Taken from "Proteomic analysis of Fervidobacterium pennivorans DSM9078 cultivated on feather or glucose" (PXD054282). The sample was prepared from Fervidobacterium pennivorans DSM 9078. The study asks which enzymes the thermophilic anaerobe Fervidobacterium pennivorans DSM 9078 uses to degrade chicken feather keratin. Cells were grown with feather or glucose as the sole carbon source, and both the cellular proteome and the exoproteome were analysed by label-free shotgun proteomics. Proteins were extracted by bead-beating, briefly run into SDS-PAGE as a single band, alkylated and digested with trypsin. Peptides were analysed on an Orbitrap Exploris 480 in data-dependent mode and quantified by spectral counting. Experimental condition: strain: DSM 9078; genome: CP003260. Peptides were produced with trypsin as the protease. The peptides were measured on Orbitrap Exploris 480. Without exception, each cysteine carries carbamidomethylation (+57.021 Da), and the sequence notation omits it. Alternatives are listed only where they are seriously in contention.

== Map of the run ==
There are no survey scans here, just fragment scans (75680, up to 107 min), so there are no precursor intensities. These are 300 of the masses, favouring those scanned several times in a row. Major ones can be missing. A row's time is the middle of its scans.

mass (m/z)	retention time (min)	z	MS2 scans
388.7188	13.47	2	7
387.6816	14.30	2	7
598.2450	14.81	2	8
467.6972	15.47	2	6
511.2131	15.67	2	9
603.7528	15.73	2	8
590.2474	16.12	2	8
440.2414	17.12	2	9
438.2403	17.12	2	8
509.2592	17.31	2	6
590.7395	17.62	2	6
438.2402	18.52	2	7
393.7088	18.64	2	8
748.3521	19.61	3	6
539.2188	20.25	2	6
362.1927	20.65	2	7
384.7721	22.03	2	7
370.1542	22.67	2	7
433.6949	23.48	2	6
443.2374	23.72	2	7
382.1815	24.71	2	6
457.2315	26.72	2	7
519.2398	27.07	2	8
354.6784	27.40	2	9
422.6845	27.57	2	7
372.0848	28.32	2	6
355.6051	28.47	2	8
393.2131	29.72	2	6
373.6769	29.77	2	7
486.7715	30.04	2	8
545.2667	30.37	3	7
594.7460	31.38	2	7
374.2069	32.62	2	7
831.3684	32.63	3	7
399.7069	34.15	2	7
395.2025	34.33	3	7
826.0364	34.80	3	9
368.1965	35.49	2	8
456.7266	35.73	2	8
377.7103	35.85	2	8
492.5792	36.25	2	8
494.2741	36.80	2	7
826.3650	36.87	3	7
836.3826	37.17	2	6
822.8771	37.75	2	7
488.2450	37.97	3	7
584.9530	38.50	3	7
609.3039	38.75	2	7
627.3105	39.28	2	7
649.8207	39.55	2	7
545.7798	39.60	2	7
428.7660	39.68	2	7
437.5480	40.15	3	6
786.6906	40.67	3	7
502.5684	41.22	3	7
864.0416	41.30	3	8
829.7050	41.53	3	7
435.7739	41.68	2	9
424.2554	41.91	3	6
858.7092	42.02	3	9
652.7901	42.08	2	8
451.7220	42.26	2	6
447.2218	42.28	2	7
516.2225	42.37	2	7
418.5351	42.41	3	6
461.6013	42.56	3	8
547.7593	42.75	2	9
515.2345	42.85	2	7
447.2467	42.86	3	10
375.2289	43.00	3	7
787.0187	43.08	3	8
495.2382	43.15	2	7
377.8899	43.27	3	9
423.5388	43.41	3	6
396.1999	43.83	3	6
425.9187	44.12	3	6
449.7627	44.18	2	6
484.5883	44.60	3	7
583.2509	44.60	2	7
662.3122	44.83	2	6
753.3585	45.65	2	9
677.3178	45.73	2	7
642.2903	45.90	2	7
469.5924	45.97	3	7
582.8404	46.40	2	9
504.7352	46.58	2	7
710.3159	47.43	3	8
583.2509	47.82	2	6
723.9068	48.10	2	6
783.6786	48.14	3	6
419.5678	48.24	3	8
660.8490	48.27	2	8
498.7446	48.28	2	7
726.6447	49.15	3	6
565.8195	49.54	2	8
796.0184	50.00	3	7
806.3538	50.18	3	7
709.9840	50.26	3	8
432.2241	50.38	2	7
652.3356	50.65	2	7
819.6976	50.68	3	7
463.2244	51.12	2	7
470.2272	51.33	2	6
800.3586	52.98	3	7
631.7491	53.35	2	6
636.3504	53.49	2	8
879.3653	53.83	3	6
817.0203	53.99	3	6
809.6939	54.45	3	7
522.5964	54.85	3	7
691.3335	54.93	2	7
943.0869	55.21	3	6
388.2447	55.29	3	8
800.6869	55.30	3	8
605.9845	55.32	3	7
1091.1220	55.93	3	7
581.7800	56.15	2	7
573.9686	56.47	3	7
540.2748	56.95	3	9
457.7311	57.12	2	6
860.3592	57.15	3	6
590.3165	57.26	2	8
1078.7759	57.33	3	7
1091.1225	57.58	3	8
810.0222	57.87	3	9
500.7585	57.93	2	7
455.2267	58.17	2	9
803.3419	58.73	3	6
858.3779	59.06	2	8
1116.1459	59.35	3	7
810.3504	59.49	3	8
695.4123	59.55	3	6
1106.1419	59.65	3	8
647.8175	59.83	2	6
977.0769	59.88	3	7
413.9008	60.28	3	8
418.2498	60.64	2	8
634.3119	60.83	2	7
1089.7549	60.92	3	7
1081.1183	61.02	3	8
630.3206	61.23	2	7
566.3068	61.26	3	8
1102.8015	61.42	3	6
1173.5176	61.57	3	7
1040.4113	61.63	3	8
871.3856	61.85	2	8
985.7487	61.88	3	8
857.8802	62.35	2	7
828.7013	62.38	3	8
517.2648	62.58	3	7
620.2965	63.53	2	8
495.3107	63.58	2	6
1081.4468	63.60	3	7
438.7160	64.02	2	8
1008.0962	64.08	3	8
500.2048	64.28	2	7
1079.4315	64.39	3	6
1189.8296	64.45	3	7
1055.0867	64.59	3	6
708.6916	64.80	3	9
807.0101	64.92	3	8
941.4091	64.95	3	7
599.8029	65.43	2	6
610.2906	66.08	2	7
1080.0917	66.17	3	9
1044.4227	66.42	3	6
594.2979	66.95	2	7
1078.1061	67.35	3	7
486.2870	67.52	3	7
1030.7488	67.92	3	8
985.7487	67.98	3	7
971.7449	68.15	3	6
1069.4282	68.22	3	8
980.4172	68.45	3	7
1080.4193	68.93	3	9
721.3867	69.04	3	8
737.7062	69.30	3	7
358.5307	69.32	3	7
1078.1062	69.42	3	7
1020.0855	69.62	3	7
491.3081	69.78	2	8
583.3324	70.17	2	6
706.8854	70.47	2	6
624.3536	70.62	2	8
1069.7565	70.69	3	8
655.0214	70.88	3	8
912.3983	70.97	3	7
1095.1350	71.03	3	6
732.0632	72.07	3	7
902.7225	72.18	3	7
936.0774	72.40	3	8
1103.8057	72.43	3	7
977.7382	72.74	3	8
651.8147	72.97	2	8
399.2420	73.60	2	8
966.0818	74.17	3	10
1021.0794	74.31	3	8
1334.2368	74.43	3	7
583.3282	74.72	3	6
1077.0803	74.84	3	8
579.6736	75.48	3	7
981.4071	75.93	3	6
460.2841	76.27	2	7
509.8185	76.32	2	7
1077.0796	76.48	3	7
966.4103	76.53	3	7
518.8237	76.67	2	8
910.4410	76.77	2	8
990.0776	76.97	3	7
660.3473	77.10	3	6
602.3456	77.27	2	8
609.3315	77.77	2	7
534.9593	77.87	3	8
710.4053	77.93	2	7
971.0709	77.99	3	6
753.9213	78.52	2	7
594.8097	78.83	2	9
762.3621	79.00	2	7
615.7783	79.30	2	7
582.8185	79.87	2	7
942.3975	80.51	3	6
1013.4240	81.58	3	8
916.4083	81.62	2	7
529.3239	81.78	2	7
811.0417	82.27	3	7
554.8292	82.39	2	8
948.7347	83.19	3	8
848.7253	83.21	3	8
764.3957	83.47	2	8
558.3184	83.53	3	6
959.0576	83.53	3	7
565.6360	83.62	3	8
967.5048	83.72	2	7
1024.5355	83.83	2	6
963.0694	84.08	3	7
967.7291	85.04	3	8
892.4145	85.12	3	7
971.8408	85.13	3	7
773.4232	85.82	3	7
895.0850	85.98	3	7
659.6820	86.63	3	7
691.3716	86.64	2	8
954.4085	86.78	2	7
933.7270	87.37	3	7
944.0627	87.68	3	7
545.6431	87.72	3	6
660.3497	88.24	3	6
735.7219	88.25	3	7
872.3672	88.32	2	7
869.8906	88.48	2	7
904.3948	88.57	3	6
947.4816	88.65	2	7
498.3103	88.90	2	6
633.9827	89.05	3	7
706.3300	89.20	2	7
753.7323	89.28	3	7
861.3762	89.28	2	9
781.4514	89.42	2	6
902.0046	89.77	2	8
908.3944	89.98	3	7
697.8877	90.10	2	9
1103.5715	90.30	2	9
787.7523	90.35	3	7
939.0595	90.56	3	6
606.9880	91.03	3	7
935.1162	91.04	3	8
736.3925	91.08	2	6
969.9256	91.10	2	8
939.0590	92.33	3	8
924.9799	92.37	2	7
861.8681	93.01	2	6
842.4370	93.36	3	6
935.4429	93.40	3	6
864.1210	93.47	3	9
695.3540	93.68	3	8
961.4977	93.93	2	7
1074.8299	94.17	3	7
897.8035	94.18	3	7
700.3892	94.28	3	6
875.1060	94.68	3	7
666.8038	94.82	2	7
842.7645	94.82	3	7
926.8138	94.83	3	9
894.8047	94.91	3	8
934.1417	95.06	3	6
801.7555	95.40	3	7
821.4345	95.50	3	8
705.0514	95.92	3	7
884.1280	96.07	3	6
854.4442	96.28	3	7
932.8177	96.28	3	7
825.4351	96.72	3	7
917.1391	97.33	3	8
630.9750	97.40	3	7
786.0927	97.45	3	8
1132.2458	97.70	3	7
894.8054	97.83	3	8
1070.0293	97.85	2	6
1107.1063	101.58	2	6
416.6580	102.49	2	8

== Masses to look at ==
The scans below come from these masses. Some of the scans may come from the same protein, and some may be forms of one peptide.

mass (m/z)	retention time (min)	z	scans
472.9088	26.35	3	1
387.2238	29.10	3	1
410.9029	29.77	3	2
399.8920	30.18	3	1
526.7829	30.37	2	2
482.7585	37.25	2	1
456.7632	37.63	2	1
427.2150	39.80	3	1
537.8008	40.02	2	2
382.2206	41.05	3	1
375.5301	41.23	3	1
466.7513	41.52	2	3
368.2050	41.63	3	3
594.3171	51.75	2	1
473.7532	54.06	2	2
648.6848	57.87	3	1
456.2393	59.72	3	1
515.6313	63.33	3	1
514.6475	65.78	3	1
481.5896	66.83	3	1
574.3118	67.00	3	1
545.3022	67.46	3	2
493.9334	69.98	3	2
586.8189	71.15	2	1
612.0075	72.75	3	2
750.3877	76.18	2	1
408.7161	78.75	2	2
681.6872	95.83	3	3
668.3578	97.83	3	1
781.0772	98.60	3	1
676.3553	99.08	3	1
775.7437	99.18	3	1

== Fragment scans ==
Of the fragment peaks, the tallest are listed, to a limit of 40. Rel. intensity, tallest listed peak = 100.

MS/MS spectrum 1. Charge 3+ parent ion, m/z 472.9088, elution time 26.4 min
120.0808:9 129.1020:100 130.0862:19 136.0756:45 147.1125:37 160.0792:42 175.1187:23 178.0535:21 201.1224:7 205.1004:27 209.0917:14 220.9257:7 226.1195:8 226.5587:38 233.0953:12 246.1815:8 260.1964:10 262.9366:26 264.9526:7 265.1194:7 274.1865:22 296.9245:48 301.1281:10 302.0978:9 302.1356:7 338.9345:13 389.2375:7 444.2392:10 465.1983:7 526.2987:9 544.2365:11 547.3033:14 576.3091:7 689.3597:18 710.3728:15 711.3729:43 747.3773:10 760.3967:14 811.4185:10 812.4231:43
Peak identities: 129.10 -> y1-18, 136.08 -> Imm-Y, 147.11 -> y1, 130.09 -> y1-17, 689.36 -> y5, 760.40 -> y6, 544.24 -> b5, 302.10 -> internal ADD, 526.30 -> y4, 226.12 -> b2-17, 389.24 -> y3
Match: NKADDLAYHIEK - 0.99
Protein: Chaperone protein DnaK (dnaK, H9UDN2)

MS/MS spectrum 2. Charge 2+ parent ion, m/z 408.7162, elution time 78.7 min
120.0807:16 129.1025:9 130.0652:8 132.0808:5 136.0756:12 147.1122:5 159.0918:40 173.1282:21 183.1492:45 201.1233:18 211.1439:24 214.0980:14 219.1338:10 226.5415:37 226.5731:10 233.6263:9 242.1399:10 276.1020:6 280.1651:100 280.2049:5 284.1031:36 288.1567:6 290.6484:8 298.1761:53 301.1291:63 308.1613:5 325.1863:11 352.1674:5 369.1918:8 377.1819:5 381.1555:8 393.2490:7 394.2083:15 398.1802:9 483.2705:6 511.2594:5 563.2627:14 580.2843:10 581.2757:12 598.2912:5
Peak identities: 280.17 -> internal PIS-18, 301.13 -> b2, 298.18 -> internal PIS, 159.09 -> Imm-W, 284.10 -> b2-17, 201.12 -> y2-18, 581.28 -> b5-17, 325.19 -> internal NPI, 219.13 -> y2, 580.28 -> b5-18, 398.18 -> b3, 381.16 -> b3-17, 288.16 -> y3-18, 483.27 -> a4, 598.29 -> b5, 511.26 -> b4
Match: WNPISIS - 0.90
Protein: methylmalonyl-CoA mutase (Ferpe_2025, H9UEX9)

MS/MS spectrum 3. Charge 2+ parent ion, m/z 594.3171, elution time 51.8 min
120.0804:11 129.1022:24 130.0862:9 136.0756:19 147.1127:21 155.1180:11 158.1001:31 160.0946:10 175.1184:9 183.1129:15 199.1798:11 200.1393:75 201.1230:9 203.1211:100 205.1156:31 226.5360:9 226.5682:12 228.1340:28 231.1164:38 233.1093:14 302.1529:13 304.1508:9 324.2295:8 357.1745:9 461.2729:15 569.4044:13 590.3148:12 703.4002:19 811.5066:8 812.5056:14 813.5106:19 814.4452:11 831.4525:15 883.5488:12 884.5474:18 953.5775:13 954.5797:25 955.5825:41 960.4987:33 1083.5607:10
Peak identities: 200.14 -> a2, 960.50 -> y8, 228.13 -> b2, 129.10 -> y1-18, 147.11 -> y1, 703.40 -> y6, 461.27 -> y4, 831.45 -> y7, 590.31 -> y5, 130.09 -> y1-17, 357.17 -> b3
Match: NLEQLESNIK - 0.99
Protein: Oxidoreductase, aryl-alcohol dehydrogenase like protein (Ferpe_1197, H9UCP2)

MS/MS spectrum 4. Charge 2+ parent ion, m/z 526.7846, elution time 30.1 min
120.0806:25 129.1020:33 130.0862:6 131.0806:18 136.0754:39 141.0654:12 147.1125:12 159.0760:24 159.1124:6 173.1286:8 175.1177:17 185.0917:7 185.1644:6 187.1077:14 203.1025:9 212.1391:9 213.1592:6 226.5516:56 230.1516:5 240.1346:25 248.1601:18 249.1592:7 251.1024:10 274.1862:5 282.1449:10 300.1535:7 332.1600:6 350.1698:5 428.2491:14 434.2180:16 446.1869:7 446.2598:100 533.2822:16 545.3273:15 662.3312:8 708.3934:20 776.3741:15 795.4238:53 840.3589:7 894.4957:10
Peak identities: 446.26 -> y4, 795.42 -> y7, 136.08 -> Imm-Y, 129.10 -> y1-18, 240.13 -> b3-18, 159.08 -> b2, 708.39 -> y6, 248.16 -> y2, 131.08 -> a2, 545.33 -> y5, 428.25 -> y4-18, 187.11 -> internal VS, 147.11 -> y1, 141.07 -> b2-18, 282.14 -> internal PTT-18, 251.10 -> internal SY, 894.50 -> y8, 203.10 -> internal TT, 185.09 -> internal TT-18, 300.15 -> internal PTT, 332.16 -> internal VSY-18, 159.11 -> internal VS-28, 130.09 -> y1-17, 350.17 -> internal VSY, 230.15 -> a3
Match: GTVSYVPTTK - 0.99
Protein: Pyrrolo-quinoline quinone repeat domain-containing protein (Ferpe_0867, H9UBT8)

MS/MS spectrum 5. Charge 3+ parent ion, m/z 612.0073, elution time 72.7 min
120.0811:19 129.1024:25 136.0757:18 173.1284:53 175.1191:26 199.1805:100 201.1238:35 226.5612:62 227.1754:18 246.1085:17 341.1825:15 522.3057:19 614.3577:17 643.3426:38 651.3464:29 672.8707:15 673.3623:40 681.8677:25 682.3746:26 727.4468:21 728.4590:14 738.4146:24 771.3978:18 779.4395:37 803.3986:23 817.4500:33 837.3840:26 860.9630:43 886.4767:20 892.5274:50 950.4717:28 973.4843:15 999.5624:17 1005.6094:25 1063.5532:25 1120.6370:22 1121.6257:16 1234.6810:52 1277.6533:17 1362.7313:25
Peak identities: 173.13 -> a2, 1234.68 -> y10, 892.53 -> y7, 860.96 -> y15^2, 673.36 -> y11-17^2, 779.44 -> y6, 201.12 -> b2, 817.45 -> y14^2, 651.35 -> y5, 175.12 -> y1, 682.37 -> y11^2 iso1, 1362.73 -> y11, 681.87 -> y11^2, 1005.61 -> y8, 738.41 -> y12^2, 1120.64 -> y9, 522.31 -> y4, 136.08 -> Imm-Y, 246.11 -> internal SGT, 672.87 -> y11-18^2, 341.18 -> b4-18
Match: LSGTIQNDILKEYIAR - 0.99
Protein: methylmalonyl-CoA mutase (Ferpe_2025, H9UEX9)
Further peaks fit a co-eluting peptide: LLGDGVDVLLEM[+15.9949]SGNRK, 3+, precursor 611.32. Ions: 227.18 -> b2, 837.38 -> y7, 950.47 -> y8, 1063.55 -> y9, 1277.65 -> y11

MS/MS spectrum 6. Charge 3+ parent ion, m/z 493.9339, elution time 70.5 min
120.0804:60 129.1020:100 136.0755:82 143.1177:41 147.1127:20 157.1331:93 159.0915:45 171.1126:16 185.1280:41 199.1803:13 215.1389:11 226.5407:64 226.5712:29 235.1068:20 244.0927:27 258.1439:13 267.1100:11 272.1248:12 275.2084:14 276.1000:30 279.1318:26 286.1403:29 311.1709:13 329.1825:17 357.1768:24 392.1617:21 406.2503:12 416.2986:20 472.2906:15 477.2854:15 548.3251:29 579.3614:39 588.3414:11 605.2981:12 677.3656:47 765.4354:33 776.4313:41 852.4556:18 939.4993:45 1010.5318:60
Peak identities: 129.10 -> y1-18, 157.13 -> a2, 136.08 -> Imm-Y, 1010.53 -> y9, 677.37 -> y6, 939.50 -> y8, 143.12 -> internal GI-28, 185.13 -> b2, 776.43 -> y7, 548.33 -> y5, 286.14 -> internal DGI, 244.09 -> internal ADG, 357.18 -> b4, 235.11 -> internal AY, 147.11 -> y1, 329.18 -> a4, 171.11 -> internal GI, 477.29 -> y4, 275.21 -> y2, 406.25 -> y3, 272.12 -> internal EAA
Match: LADGIAYVEAAMKK - 0.99
Protein: methylmalonyl-CoA mutase (Ferpe_2025, H9UEX9)

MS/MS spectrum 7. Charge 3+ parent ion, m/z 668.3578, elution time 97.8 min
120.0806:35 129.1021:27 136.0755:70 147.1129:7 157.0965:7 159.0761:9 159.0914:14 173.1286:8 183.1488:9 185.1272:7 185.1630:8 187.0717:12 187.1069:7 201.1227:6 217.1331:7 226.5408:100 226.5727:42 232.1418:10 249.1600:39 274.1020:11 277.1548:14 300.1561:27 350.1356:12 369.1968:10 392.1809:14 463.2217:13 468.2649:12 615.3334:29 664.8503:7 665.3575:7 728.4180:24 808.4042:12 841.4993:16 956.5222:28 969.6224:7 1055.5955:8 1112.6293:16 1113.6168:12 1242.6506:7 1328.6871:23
Peak identities: 136.08 -> Imm-Y, 249.16 -> a2, 120.08 -> Imm-F, 615.33 -> y5, 956.52 -> y8, 300.16 -> internal DAL, 129.10 -> internal GV-28, 728.42 -> y6, 1328.69 -> y12, 1112.63 -> y10, 841.50 -> y7, 392.18 -> b3, 277.15 -> b2, 463.22 -> b4, 468.26 -> y4, 187.07 -> internal DA, 350.14 -> internal YDA, 274.10 -> internal SEG, 232.14 -> y2, 369.20 -> y3, 159.08 -> internal DA-28, 1055.60 -> y9, 665.36 -> y12^2 iso1, 157.10 -> internal GV, 664.85 -> y12^2, 185.13 -> internal AL, 187.11 -> internal VS
Match: IYDALVSEGVDIIFVHGR - 0.99
Protein: tRNA-dihydrouridine synthase (Ferpe_0166, H9U9X4)

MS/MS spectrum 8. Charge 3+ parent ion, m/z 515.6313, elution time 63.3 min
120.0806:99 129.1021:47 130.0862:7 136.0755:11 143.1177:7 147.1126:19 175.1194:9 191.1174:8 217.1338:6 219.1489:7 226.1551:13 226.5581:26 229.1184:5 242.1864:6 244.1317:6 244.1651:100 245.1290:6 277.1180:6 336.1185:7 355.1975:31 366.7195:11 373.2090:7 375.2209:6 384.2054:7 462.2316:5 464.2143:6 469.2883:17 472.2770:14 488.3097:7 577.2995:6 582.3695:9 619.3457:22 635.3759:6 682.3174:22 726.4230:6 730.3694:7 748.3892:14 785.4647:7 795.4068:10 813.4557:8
Peak identities: none
Match: no peptide assigned
Some peaks fit a peptide that may have been co-isolated: FAKDYGLEFVEPK, 3+, precursor 514.93. Ions: 147.11 -> y1, 244.17 -> y2, 373.21 -> y3, 462.23 -> b4, 472.28 -> y4, 619.35 -> y5, 682.32 -> b6, 748.39 -> y6, 795.41 -> b7

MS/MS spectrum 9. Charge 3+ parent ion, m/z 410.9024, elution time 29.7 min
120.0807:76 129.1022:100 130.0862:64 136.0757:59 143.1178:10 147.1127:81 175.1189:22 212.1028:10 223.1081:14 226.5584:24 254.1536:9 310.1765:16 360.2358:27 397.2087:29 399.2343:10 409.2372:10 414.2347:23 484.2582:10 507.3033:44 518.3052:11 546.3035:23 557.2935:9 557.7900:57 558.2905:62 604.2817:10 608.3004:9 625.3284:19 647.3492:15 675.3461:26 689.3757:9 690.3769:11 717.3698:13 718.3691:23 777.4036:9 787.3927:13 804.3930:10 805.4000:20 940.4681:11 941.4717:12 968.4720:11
Peak identities: 120.08 -> Imm-F, 507.30 -> y4, 397.21 -> b4-17, 360.24 -> y3, 414.23 -> b4, 175.12 -> y1, 625.33 -> b6, 409.24 -> y7^2, 254.15 -> y4^2, 608.30 -> b6-17
Match: KGLDPNVFGKR - 0.99
Protein: methylmalonyl-CoA mutase (Ferpe_2025, H9UEX9)

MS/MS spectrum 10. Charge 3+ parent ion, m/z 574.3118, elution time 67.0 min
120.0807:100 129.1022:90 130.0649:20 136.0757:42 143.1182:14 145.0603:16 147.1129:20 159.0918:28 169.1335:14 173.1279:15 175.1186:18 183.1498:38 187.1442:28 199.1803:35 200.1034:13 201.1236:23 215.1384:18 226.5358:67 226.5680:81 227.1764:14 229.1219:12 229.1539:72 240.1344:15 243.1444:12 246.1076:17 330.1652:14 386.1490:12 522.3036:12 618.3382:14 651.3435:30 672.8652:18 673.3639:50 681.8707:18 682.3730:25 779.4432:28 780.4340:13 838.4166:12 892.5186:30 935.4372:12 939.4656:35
Compared with scan 5, the neutral mass is about 113.09 Da lighter. The peaks in common include scan 5's y1, y4, y5, y6, y7 and y11^2.
Peak identities: 673.36 -> y11-17^2, 136.08 -> Imm-Y, 651.34 -> y5, 892.52 -> y7, 779.44 -> y6, 682.37 -> y11^2 iso1, 175.12 -> y1, 672.87 -> y11-18^2, 681.87 -> y11^2, 246.11 -> b3, 145.06 -> b2, 522.30 -> y4
Match: SGTIQNDILKEYIAR - 0.99
Protein: methylmalonyl-CoA mutase (Ferpe_2025, H9UEX9)

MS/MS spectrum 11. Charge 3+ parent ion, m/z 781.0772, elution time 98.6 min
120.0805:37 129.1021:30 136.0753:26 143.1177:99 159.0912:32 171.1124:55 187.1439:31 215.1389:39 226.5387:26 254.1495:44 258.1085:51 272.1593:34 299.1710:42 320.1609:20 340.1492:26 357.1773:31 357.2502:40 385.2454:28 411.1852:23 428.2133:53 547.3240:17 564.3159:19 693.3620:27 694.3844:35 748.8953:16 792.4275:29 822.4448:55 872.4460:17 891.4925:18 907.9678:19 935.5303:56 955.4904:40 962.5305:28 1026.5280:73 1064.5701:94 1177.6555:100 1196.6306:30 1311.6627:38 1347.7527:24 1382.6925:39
Peak identities: 143.12 -> a2, 1026.53 -> y9, 171.11 -> b2, 428.21 -> b4, 258.11 -> internal QE, 299.17 -> b3, 955.49 -> y8, 215.14 -> internal TL, 1382.69 -> y13, 1311.66 -> y12, 120.08 -> Imm-F, 357.18 -> internal VQE, 187.14 -> internal TL-28, 1196.63 -> y11, 129.10 -> y1-18, 792.43 -> y7, 962.53 -> y9-64, 693.36 -> y6, 136.08 -> Imm-Y, 411.19 -> b4-17, 320.16 -> internal AFT, 907.97 -> y17^2, 564.32 -> y5, 891.49 -> y8-64, 872.45 -> y16^2
Match: AVQEVAFTLADGIAYVEAAM[+15.9949]KK - 0.99
Protein: methylmalonyl-CoA mutase (Ferpe_2025, H9UEX9)

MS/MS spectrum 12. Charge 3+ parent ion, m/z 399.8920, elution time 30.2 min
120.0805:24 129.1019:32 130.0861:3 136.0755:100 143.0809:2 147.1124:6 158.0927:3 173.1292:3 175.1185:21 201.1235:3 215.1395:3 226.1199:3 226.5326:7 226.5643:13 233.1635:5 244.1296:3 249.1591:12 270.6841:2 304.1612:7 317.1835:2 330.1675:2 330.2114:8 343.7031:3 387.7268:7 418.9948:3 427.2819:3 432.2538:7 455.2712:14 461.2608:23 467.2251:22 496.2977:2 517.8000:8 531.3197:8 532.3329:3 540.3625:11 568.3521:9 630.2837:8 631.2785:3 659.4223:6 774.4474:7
Peak identities: 136.08 -> Imm-Y, 120.08 -> Imm-F, 461.26 -> y7^2, 175.12 -> y1, 249.16 -> a2, 517.80 -> y8^2, 531.32 -> y4, 330.21 -> y5^2, 387.73 -> y6^2, 774.45 -> y6, 304.16 -> y2, 432.25 -> y3, 659.42 -> y5, 158.09 -> y1-17, 244.13 -> internal DK
Match: YLFDKVKER - 0.99
Protein: Oxidoreductase, aryl-alcohol dehydrogenase like protein (Ferpe_1197, H9UCP2)

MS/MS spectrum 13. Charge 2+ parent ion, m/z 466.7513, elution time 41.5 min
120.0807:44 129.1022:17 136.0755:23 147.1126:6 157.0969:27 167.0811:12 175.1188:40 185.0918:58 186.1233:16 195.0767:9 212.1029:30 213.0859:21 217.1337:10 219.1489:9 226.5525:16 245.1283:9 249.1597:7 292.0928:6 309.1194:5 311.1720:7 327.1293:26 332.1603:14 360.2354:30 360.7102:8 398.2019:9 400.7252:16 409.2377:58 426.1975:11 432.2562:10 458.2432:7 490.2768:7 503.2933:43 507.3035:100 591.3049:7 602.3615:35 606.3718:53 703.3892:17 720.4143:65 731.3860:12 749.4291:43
Against scan 9, the neutral mass is about 298.20 Da lighter. The peaks in common include that scan's y1, y3, y4 and y7^2. Shifted by that mass: that scan's b6 to 327.13 (b3 here).
Peak identities: 507.30 -> y4, 720.41 -> y6, 185.09 -> a2, 409.24 -> y7^2, 606.37 -> y5, 120.08 -> Imm-F, 175.12 -> y1, 360.24 -> y3, 212.10 -> internal PN, 327.13 -> b3, 213.09 -> b2, 703.39 -> y6-17, 400.73 -> y7-17^2, 186.12 -> internal GK, 426.20 -> b4, 398.20 -> a4, 195.08 -> b2-18, 360.71 -> y6^2, 311.17 -> internal PNV, 490.28 -> y4-17, 309.12 -> b3-18
Match: DPNVFGKR - 0.99
Protein: methylmalonyl-CoA mutase (Ferpe_2025, H9UEX9)

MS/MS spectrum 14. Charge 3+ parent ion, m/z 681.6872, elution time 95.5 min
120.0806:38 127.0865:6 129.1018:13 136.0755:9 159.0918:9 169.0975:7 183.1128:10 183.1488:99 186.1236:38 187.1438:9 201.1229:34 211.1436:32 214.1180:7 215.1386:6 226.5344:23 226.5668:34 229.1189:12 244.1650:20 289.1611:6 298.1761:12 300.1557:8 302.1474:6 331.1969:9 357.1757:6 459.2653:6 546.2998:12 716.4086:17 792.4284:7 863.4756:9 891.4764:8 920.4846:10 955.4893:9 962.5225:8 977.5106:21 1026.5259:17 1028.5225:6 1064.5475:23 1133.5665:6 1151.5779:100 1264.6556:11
Relative to scan 11, the neutral mass is about 298.17 Da lighter. The peaks in common include scan 11's y7, y8 and y9.
Peak identities: 120.08 -> Imm-F, 201.12 -> a2, 1026.53 -> y9, 129.10 -> y1-18, 229.12 -> b2, 136.08 -> Imm-Y, 955.49 -> y8, 300.16 -> b3, 792.43 -> y7
Match: EVAFTLADGIAYVEAAM[+15.9949]KK - 0.90
Protein: methylmalonyl-CoA mutase (Ferpe_2025, H9UEX9)

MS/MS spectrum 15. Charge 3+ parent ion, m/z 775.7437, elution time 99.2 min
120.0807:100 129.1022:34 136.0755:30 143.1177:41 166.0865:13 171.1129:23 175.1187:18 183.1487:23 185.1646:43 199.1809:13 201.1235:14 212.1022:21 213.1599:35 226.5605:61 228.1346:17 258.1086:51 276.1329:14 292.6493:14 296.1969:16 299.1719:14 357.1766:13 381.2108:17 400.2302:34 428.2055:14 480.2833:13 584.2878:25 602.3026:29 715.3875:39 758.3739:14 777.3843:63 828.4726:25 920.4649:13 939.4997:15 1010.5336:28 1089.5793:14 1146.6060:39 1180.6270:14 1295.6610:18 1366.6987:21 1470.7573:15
Compared with scan 11, this peptide measures about 16.00 Da lighter. Recurring here: scan 11's b2, b3 and b4. Moved by the same mass: scan 11's y8 to 939.50, y9 to 1010.53, y11 to 1180.63, y12 to 1295.66, y13 to 1366.70.
Peak identities: 120.08 -> Imm-F, 143.12 -> a2, 129.10 -> y1-18, 136.08 -> Imm-Y, 1010.53 -> y9, 171.11 -> b2, 1366.70 -> y13, 1295.66 -> y12, 939.50 -> y8, 428.21 -> b4, 1180.63 -> y11, 299.17 -> b3, 357.18 -> internal VQE
Match: AVQEVAFTLADGIAYVEAAMKK - 0.90
Protein: methylmalonyl-CoA mutase (Ferpe_2025, H9UEX9)

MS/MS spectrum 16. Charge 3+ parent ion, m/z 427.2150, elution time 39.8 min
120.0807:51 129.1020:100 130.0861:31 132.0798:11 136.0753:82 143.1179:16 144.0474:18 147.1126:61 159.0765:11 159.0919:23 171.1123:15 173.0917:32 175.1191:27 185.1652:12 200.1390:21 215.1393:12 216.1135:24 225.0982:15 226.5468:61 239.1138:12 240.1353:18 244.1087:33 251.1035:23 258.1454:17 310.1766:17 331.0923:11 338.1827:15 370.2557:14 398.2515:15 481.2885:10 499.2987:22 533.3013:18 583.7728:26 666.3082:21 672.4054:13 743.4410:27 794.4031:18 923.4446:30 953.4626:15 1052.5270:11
Peak identities: 129.10 -> y1-18, 147.11 -> y1, 120.08 -> Imm-F, 130.09 -> y1-17, 923.44 -> y7, 583.77 -> y9^2, 159.09 -> Imm-W, 666.31 -> y5, 794.40 -> y6, 258.15 -> y2-18, 143.12 -> a2, 171.11 -> b2
Match: IGWEKNEFEK - 0.99
Protein: tRNA-dihydrouridine synthase (Ferpe_0166, H9U9X4)

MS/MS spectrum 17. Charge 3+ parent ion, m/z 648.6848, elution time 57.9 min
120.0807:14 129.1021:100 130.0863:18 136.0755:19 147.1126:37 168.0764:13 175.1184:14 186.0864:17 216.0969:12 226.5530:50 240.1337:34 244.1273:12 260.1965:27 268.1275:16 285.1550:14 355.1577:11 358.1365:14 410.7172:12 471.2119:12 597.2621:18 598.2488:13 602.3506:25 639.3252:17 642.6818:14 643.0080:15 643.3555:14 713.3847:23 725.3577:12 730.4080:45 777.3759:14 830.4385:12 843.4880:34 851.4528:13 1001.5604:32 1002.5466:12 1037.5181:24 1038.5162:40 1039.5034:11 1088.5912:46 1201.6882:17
Peak identities: 129.10 -> y1-18, 1088.59 -> y10, 730.41 -> y6, 147.11 -> y1, 843.49 -> y7, 1001.56 -> y9, 260.20 -> y2, 602.35 -> y5, 713.38 -> y6-17, 130.09 -> y1-17, 597.26 -> b6-18, 186.09 -> b2, 268.13 -> b3-17, 643.01 -> p-17^3, 285.16 -> b3, 358.14 -> internal QND, 777.38 -> b15-18^2, 642.68 -> p-18^3, 598.25 -> b6-17, 168.08 -> b2-18, 725.36 -> b7-18, 216.10 -> internal SQ, 244.13 -> internal DK, 355.16 -> b4-17
Match: QGVSQDKLSGTIQNDILK - 0.99
Protein: methylmalonyl-CoA mutase (Ferpe_2025, H9UEX9)

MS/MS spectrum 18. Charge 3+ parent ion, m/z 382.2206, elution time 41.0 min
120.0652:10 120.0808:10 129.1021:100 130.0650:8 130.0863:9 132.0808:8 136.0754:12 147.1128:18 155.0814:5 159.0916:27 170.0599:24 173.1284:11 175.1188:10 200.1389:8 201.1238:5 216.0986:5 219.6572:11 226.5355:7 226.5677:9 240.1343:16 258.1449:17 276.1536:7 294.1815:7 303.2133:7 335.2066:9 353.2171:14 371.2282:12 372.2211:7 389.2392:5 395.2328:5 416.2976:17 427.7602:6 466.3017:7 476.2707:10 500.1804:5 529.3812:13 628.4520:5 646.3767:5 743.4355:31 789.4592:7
Peak identities: 159.09 -> Imm-W, 416.30 -> y3, 529.38 -> y4, 175.12 -> y1, 200.14 -> y3-17^2, 303.21 -> y2, 427.76 -> y7-17^2, 500.18 -> b4-17, 628.45 -> y5
Match: WSQDVILKR - 0.99
Protein: Oxidoreductase, aryl-alcohol dehydrogenase like protein (Ferpe_1197, H9UCP2)

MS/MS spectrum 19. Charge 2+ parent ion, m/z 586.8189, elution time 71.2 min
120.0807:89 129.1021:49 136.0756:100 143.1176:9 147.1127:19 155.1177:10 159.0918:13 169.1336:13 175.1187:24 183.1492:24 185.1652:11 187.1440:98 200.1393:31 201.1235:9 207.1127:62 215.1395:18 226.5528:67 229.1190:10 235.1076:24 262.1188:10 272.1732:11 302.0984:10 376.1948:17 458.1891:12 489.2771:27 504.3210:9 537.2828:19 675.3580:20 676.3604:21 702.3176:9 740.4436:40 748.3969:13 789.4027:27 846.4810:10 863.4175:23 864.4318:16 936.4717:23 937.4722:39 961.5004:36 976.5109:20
Peak identities: 129.10 -> y1-18, 863.42 -> y8, 976.51 -> y9, 147.11 -> y1, 537.28 -> y10^2, 748.40 -> y7, 169.13 -> a2, 159.09 -> Imm-W
Match: VPLDSGWLTGK - 0.90
Protein: Oxidoreductase, aryl-alcohol dehydrogenase like protein (Ferpe_1197, H9UCP2)
Further peaks fit a co-eluting peptide: AYFNWINSR, 2+, precursor 585.79. Ions: 175.12 -> y1, 235.11 -> b2, 376.19 -> y3, 489.28 -> y4, 675.36 -> y5, 789.40 -> y6, 936.47 -> y7

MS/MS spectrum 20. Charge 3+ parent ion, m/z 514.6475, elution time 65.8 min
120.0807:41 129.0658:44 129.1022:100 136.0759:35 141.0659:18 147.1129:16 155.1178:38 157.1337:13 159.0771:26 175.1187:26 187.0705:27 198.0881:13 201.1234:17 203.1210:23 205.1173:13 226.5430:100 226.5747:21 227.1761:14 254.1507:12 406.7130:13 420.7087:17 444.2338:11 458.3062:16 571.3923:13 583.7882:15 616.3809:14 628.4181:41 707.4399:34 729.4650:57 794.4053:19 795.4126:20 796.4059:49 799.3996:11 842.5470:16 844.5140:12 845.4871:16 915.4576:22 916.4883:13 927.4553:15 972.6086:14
Peak identities: 129.10 -> y1-18, 129.07 -> b2, 707.44 -> y13^2, 147.11 -> y1, 972.61 -> y8, 844.51 -> y7
Match: GAGSALLKDIDLLKK - 0.90
Protein: tRNA-dihydrouridine synthase (Ferpe_0166, H9U9X4)

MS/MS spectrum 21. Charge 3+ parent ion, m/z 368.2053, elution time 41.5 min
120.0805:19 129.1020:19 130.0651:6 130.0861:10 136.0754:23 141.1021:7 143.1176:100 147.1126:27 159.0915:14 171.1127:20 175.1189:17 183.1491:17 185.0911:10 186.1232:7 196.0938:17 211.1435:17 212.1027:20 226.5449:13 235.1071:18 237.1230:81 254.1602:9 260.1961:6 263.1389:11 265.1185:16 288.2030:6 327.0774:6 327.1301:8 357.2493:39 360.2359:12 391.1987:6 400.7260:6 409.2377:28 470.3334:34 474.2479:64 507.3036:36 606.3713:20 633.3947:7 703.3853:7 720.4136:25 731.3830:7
Against scan 9, this peptide measures about 128.09 Da lighter. Recurring here: that scan's y1, y3, y4 and y7^2.
Peak identities: 143.12 -> a2, 507.30 -> y4, 409.24 -> y7^2, 720.41 -> y6, 606.37 -> y5, 171.11 -> b2, 120.08 -> Imm-F, 175.12 -> y1, 360.24 -> y3, 327.13 -> internal DPN, 703.39 -> y6-17, 400.73 -> y7-17^2
Match: GLDPNVFGKR - 0.99
Protein: methylmalonyl-CoA mutase (Ferpe_2025, H9UEX9)

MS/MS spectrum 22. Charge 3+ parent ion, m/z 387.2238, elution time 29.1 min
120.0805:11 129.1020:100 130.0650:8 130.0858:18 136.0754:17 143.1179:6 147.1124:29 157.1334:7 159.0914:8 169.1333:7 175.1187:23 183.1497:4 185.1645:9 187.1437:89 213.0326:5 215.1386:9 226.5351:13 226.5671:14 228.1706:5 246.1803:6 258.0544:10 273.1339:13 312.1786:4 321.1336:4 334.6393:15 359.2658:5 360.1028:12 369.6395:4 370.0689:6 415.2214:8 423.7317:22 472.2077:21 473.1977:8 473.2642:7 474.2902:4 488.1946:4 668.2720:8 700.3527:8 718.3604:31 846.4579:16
Peak identities: 129.10 -> y1-18, 187.14 -> a2, 718.36 -> y6, 147.11 -> y1, 423.73 -> y7^2, 130.09 -> y1-17, 846.46 -> y7, 360.10 -> internal DED, 215.14 -> b2, 415.22 -> y7-17^2, 700.35 -> y6-18, 473.26 -> y8^2, 246.18 -> y2, 359.27 -> y3, 228.17 -> y2-18, 474.29 -> y4, 488.19 -> internal KDED
Match: TIVKDEDLVK - 0.99
Protein: Oxidoreductase, aryl-alcohol dehydrogenase like protein (Ferpe_1197, H9UCP2)

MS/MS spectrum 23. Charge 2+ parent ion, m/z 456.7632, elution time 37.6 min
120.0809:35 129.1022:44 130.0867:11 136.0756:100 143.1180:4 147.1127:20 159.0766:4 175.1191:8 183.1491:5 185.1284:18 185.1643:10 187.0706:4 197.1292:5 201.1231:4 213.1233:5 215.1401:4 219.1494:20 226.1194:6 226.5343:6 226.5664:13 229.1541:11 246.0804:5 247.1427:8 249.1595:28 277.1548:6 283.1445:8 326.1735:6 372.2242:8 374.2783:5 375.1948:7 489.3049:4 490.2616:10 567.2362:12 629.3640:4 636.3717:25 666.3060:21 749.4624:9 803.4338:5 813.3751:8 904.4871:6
Against scan 12, this peptide measures about 285.14 Da lighter. Shifted by that mass: that scan's y3 to 147.11 (y1 here), y5 to 374.28 (y3 here), y6 to 489.30 (y4 here).
Peak identities: 136.08 -> Imm-Y, 129.10 -> y1-18, 120.08 -> Imm-F, 249.16 -> a2, 636.37 -> y5, 147.11 -> y1, 130.09 -> y1-17, 229.15 -> y2-17, 749.46 -> y6, 375.19 -> b6-17^2, 277.15 -> b2, 374.28 -> y3, 489.30 -> y4
Match: YLFDKVK - 0.90
Protein: Oxidoreductase, aryl-alcohol dehydrogenase like protein (Ferpe_1197, H9UCP2)

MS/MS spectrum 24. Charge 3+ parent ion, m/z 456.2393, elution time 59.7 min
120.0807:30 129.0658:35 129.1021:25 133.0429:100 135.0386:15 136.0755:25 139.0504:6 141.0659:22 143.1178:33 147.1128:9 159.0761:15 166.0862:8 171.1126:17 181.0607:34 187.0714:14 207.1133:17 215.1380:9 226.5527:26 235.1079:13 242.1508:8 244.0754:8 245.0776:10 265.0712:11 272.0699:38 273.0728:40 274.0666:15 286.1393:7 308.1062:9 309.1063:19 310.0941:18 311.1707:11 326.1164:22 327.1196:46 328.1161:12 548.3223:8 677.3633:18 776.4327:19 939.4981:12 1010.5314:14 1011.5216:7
Against scan 6, this peptide measures about 113.08 Da lighter. The peaks in common include that scan's y1, y5, y6, y7, y8 and y9.
Peak identities: 129.10 -> y1-18, 136.08 -> Imm-Y, 776.43 -> y7, 677.36 -> y6, 159.08 -> a2, 187.07 -> b2, 1010.53 -> y9, 939.50 -> y8, 147.11 -> y1, 548.32 -> y5
Match: ADGIAYVEAAMKK - 0.99
Protein: methylmalonyl-CoA mutase (Ferpe_2025, H9UEX9)

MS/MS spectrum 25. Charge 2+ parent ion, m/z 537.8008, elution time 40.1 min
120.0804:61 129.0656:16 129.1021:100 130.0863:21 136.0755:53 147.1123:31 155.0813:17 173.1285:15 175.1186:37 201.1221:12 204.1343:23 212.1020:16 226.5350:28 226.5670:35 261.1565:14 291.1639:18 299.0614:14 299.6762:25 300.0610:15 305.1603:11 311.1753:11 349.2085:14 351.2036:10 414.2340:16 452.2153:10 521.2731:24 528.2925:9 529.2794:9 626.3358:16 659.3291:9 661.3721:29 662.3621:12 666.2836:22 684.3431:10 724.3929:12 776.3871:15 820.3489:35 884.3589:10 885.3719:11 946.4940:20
Relative to scan 9, the neutral mass is about 156.10 Da lighter. Recurring here: that scan's b4. Shifted by that mass: scan 9's y3 to 204.13 (y2 here), y4 to 351.20 (y3 here).
Peak identities: 129.10 -> y1-18, 120.08 -> Imm-F, 147.11 -> y1, 661.37 -> y6, 204.13 -> y2, 130.09 -> y1-17, 946.49 -> y9, 414.23 -> b4, 776.39 -> y7, 724.39 -> b7, 351.20 -> y3, 529.28 -> p-17^2
Match: KGLDPNVFGK - 0.99
Protein: methylmalonyl-CoA mutase (Ferpe_2025, H9UEX9)

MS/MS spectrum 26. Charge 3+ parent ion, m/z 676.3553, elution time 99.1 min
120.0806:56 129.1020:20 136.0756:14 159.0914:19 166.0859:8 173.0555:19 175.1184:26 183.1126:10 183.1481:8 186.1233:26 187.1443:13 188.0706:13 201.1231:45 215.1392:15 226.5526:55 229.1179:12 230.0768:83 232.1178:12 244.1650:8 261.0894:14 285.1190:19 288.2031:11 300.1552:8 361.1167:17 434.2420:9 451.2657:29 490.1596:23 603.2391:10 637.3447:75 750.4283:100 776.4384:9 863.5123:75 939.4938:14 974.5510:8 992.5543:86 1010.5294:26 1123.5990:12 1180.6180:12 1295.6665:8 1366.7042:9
Against scan 14, this peptide measures about 16.00 Da lighter. Recurring here: scan 14's b2 and b3. Moved by the same mass: scan 14's y7 to 776.44, y8 to 939.49, y9 to 1010.53.
Peak identities: 120.08 -> Imm-F, 201.12 -> a2, 1010.53 -> y9, 129.10 -> y1-18, 136.08 -> Imm-Y, 939.49 -> y8, 229.12 -> b2, 1123.60 -> y10, 1366.70 -> y13, 776.44 -> y7, 300.16 -> b3, 1295.67 -> y12
Match: EVAFTLADGIAYVEAAMKK - 0.99
Protein: methylmalonyl-CoA mutase (Ferpe_2025, H9UEX9)

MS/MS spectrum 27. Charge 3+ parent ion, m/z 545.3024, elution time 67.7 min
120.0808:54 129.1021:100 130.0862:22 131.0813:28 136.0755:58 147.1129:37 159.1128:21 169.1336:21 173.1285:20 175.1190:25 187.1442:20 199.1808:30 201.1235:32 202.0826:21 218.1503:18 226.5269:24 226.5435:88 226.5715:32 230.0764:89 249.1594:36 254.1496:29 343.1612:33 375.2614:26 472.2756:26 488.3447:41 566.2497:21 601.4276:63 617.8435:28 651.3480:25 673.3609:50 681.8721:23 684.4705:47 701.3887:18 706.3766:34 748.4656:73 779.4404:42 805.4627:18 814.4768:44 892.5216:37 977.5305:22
Relative to scan 10, this peptide measures about 87.03 Da lighter. Shared peaks include that scan's y1, y5, y6, y7 and y11^2.
Peak identities: 136.08 -> Imm-Y, 673.36 -> y11-17^2, 779.44 -> y6, 892.52 -> y7, 343.16 -> internal NDI, 254.15 -> b3-18, 131.08 -> a2, 617.84 -> y10^2, 651.35 -> y5, 175.12 -> y1, 681.87 -> y11^2
Match: GTIQNDILKEYIAR - 0.90
Protein: methylmalonyl-CoA mutase (Ferpe_2025, H9UEX9)

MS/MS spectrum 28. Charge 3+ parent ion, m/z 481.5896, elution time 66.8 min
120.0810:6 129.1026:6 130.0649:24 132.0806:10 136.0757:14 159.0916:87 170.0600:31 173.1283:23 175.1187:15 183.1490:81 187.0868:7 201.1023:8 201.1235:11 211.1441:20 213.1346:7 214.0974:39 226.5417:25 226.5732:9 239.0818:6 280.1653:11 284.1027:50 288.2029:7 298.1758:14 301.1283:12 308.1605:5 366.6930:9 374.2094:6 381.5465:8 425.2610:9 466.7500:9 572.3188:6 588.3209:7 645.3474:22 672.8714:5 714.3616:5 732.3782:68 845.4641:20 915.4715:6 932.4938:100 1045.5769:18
Peak identities: 932.49 -> y8, 159.09 -> Imm-W, 183.15 -> internal PI-28, 732.38 -> y6, 284.10 -> b2-17, 173.13 -> internal IS-28, 645.35 -> y5, 845.46 -> y7, 211.14 -> internal PI, 1045.58 -> y9, 175.12 -> y1, 298.18 -> internal PIS, 136.08 -> Imm-Y, 301.13 -> b2, 280.17 -> internal PIS-18, 201.12 -> internal IS, 366.69 -> y6^2, 466.75 -> y8^2, 425.26 -> y3, 381.55 -> y10^3, 288.20 -> y2, 213.13 -> y3^2, 588.32 -> y4, 915.47 -> y8-17, 714.36 -> y6-18
Match: WNPISISGYHIR - 0.99
Protein: methylmalonyl-CoA mutase (Ferpe_2025, H9UEX9)

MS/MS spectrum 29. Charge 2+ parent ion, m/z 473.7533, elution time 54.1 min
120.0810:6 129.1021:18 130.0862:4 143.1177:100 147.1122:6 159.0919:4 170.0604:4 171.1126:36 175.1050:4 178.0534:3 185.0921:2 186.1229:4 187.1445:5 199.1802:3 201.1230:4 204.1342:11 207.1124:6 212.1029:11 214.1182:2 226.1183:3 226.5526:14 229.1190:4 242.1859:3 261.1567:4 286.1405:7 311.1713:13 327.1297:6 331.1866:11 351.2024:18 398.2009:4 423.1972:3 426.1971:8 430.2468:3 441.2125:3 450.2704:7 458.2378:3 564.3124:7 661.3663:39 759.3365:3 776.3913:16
Compared with scan 25, the neutral mass is about 128.09 Da lighter. Shared peaks include that scan's y1, y2, y3, y6 and y7. Shifted by that mass: that scan's b4 to 286.14 (b3 here).
Peak identities: 143.12 -> a2, 661.37 -> y6, 171.11 -> b2, 129.10 -> y1-18, 351.20 -> y3, 776.39 -> y7, 311.17 -> internal PNV, 331.19 -> y6^2, 212.10 -> internal PN, 204.13 -> y2, 426.20 -> internal DPNV, 286.14 -> b3, 564.31 -> y5, 450.27 -> y4, 327.13 -> internal DPN, 147.11 -> y1, 120.08 -> Imm-F, 130.09 -> y1-17, 186.12 -> y2-18, 201.12 -> internal LD-28, 229.12 -> internal LD, 458.24 -> internal PNVF, 214.12 -> internal NV
Match: GLDPNVFGK - 0.99
Protein: methylmalonyl-CoA mutase (Ferpe_2025, H9UEX9)

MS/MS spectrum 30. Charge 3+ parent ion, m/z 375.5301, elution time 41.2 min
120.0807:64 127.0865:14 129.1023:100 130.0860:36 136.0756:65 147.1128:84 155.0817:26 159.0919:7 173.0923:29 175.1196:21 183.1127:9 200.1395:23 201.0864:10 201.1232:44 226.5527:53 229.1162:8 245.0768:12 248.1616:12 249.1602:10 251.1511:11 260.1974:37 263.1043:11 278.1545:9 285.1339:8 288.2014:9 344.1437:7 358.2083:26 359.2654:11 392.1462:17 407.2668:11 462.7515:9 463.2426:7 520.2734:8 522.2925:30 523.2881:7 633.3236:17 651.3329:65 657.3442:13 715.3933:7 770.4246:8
Peak identities: 129.10 -> y1-18, 147.11 -> y1, 130.09 -> y1-17, 173.09 -> a2, 657.34 -> y5, 201.09 -> b2, 278.15 -> y2, 462.75 -> y8^2, 770.42 -> y6, 520.27 -> y4
Match: AEGPLHLEMK - 0.99
Protein: Chaperone protein DnaK (dnaK, H9UDN2)

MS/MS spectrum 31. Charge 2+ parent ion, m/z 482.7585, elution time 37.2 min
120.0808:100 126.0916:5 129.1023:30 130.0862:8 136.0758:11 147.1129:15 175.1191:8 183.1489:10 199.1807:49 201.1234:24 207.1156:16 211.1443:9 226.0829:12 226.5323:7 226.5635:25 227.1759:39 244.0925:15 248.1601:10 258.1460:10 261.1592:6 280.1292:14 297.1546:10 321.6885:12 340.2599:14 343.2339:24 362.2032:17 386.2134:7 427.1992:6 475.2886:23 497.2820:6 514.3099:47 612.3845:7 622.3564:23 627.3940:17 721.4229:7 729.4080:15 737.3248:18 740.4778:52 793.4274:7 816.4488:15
Peak identities: 120.08 -> Imm-F, 129.10 -> y1-18, 475.29 -> y4, 622.36 -> y5, 362.20 -> y3, 147.11 -> y1, 244.09 -> b2, 226.08 -> b2-18, 248.16 -> y2, 130.09 -> y1-17, 721.42 -> y6
Match: ENVFINTK - 0.99
Protein: Oxidoreductase, aryl-alcohol dehydrogenase like protein (Ferpe_1197, H9UCP2)

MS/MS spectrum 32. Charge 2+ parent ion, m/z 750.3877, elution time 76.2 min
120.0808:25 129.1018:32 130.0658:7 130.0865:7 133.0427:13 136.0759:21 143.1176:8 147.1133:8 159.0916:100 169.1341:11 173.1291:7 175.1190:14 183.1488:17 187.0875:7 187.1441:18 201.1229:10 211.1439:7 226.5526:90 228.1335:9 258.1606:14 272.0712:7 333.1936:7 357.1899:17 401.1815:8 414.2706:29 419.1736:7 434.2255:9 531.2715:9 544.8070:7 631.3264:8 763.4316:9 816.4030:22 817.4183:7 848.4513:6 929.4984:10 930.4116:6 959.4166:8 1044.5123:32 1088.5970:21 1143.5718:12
Peak identities: 159.09 -> Imm-W, 1044.51 -> y10, 129.10 -> y1-18, 414.27 -> y4, 816.40 -> y8, 357.19 -> b3, 133.04 -> Imm-C(cam), 1143.57 -> y11, 201.12 -> y2-17, 929.50 -> y9, 147.11 -> y1, 143.12 -> a2, 631.33 -> y6, 401.18 -> internal WVD, 130.09 -> y1-17
Match: GLWVDLNAGCPVAK - 0.99
Protein: tRNA-dihydrouridine synthase (Ferpe_0166, H9U9X4)

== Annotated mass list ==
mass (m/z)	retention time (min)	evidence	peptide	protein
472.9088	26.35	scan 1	NKADDLAYHIEK	dnaK
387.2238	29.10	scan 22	TIVKDEDLVK	Oxidoreductase, aryl-alcohol dehydrogenase like protein (H9UCP2)
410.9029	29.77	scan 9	KGLDPNVFGKR	methylmalonyl-CoA mutase (H9UEX9)
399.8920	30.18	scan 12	YLFDKVKER	Oxidoreductase, aryl-alcohol dehydrogenase like protein (H9UCP2)
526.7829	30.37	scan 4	GTVSYVPTTK	Pyrrolo-quinoline quinone repeat domain-containing protein (H9UBT8)
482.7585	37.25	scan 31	ENVFINTK	Oxidoreductase, aryl-alcohol dehydrogenase like protein (H9UCP2)
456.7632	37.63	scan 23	YLFDKVK	Oxidoreductase, aryl-alcohol dehydrogenase like protein (H9UCP2)
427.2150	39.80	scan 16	IGWEKNEFEK	tRNA-dihydrouridine synthase (H9U9X4)
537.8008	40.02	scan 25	KGLDPNVFGK	methylmalonyl-CoA mutase (H9UEX9)
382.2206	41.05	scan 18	WSQDVILKR	Oxidoreductase, aryl-alcohol dehydrogenase like protein (H9UCP2)
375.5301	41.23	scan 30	AEGPLHLEMK	dnaK
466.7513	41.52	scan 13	DPNVFGKR	methylmalonyl-CoA mutase (H9UEX9)
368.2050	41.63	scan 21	GLDPNVFGKR	methylmalonyl-CoA mutase (H9UEX9)
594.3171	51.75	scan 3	NLEQLESNIK	Oxidoreductase, aryl-alcohol dehydrogenase like protein (H9UCP2)
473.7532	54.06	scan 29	GLDPNVFGK	methylmalonyl-CoA mutase (H9UEX9)
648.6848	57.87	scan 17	QGVSQDKLSGTIQNDILK	methylmalonyl-CoA mutase (H9UEX9)
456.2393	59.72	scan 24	ADGIAYVEAAMKK	methylmalonyl-CoA mutase (H9UEX9)
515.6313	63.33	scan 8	not assigned	-
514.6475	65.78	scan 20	GAGSALLKDIDLLKK	tRNA-dihydrouridine synthase (H9U9X4)
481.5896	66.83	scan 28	WNPISISGYHIR	methylmalonyl-CoA mutase (H9UEX9)
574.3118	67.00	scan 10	SGTIQNDILKEYIAR	methylmalonyl-CoA mutase (H9UEX9)
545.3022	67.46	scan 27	GTIQNDILKEYIAR	methylmalonyl-CoA mutase (H9UEX9)
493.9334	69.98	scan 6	LADGIAYVEAAMKK	methylmalonyl-CoA mutase (H9UEX9)
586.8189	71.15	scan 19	VPLDSGWLTGK	Oxidoreductase, aryl-alcohol dehydrogenase like protein (H9UCP2)
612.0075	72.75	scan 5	LSGTIQNDILKEYIAR	methylmalonyl-CoA mutase (H9UEX9)
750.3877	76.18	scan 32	GLWVDLNAGCPVAK	tRNA-dihydrouridine synthase (H9U9X4)
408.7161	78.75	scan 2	WNPISIS	methylmalonyl-CoA mutase (H9UEX9)
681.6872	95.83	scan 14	EVAFTLADGIAYVEAAM[+15.9949]KK	methylmalonyl-CoA mutase (H9UEX9)
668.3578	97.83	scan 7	IYDALVSEGVDIIFVHGR	tRNA-dihydrouridine synthase (H9U9X4)
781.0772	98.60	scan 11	AVQEVAFTLADGIAYVEAAM[+15.9949]KK	methylmalonyl-CoA mutase (H9UEX9)
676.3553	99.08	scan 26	EVAFTLADGIAYVEAAMKK	methylmalonyl-CoA mutase (H9UEX9)
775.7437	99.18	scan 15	AVQEVAFTLADGIAYVEAAMKK	methylmalonyl-CoA mutase (H9UEX9)

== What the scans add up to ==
- Scans 1 and 30: 2 peptides of Chaperone protein DnaK (dnaK, H9UDN2). These scans cover residues 266-275 and 517-528 of its 597 residues.
- Scans 2, 5, 6, 9, 10, 11, 13, 14, 15, 17, 21, 24, 25, 26, 27, 28 and 29: 15 peptides of methylmalonyl-CoA mutase (Ferpe_2025, H9UEX9). These scans cover residues 179-201, 229-240 and 246-277 of its 554 residues.
- Scans 3, 12, 18, 19, 22, 23 and 31: 7 peptides of Oxidoreductase, aryl-alcohol dehydrogenase like protein (Ferpe_1197, H9UCP2). These scans cover residues 75-82, 184-192, 200-210, 224-232, 241-250 and 271-280 of its 309 residues.
- Scans 7, 16, 20 and 32: 4 peptides of tRNA-dihydrouridine synthase (Ferpe_0166, H9U9X4). These scans cover residues 90-103, 108-122 and 140-167 of its 308 residues.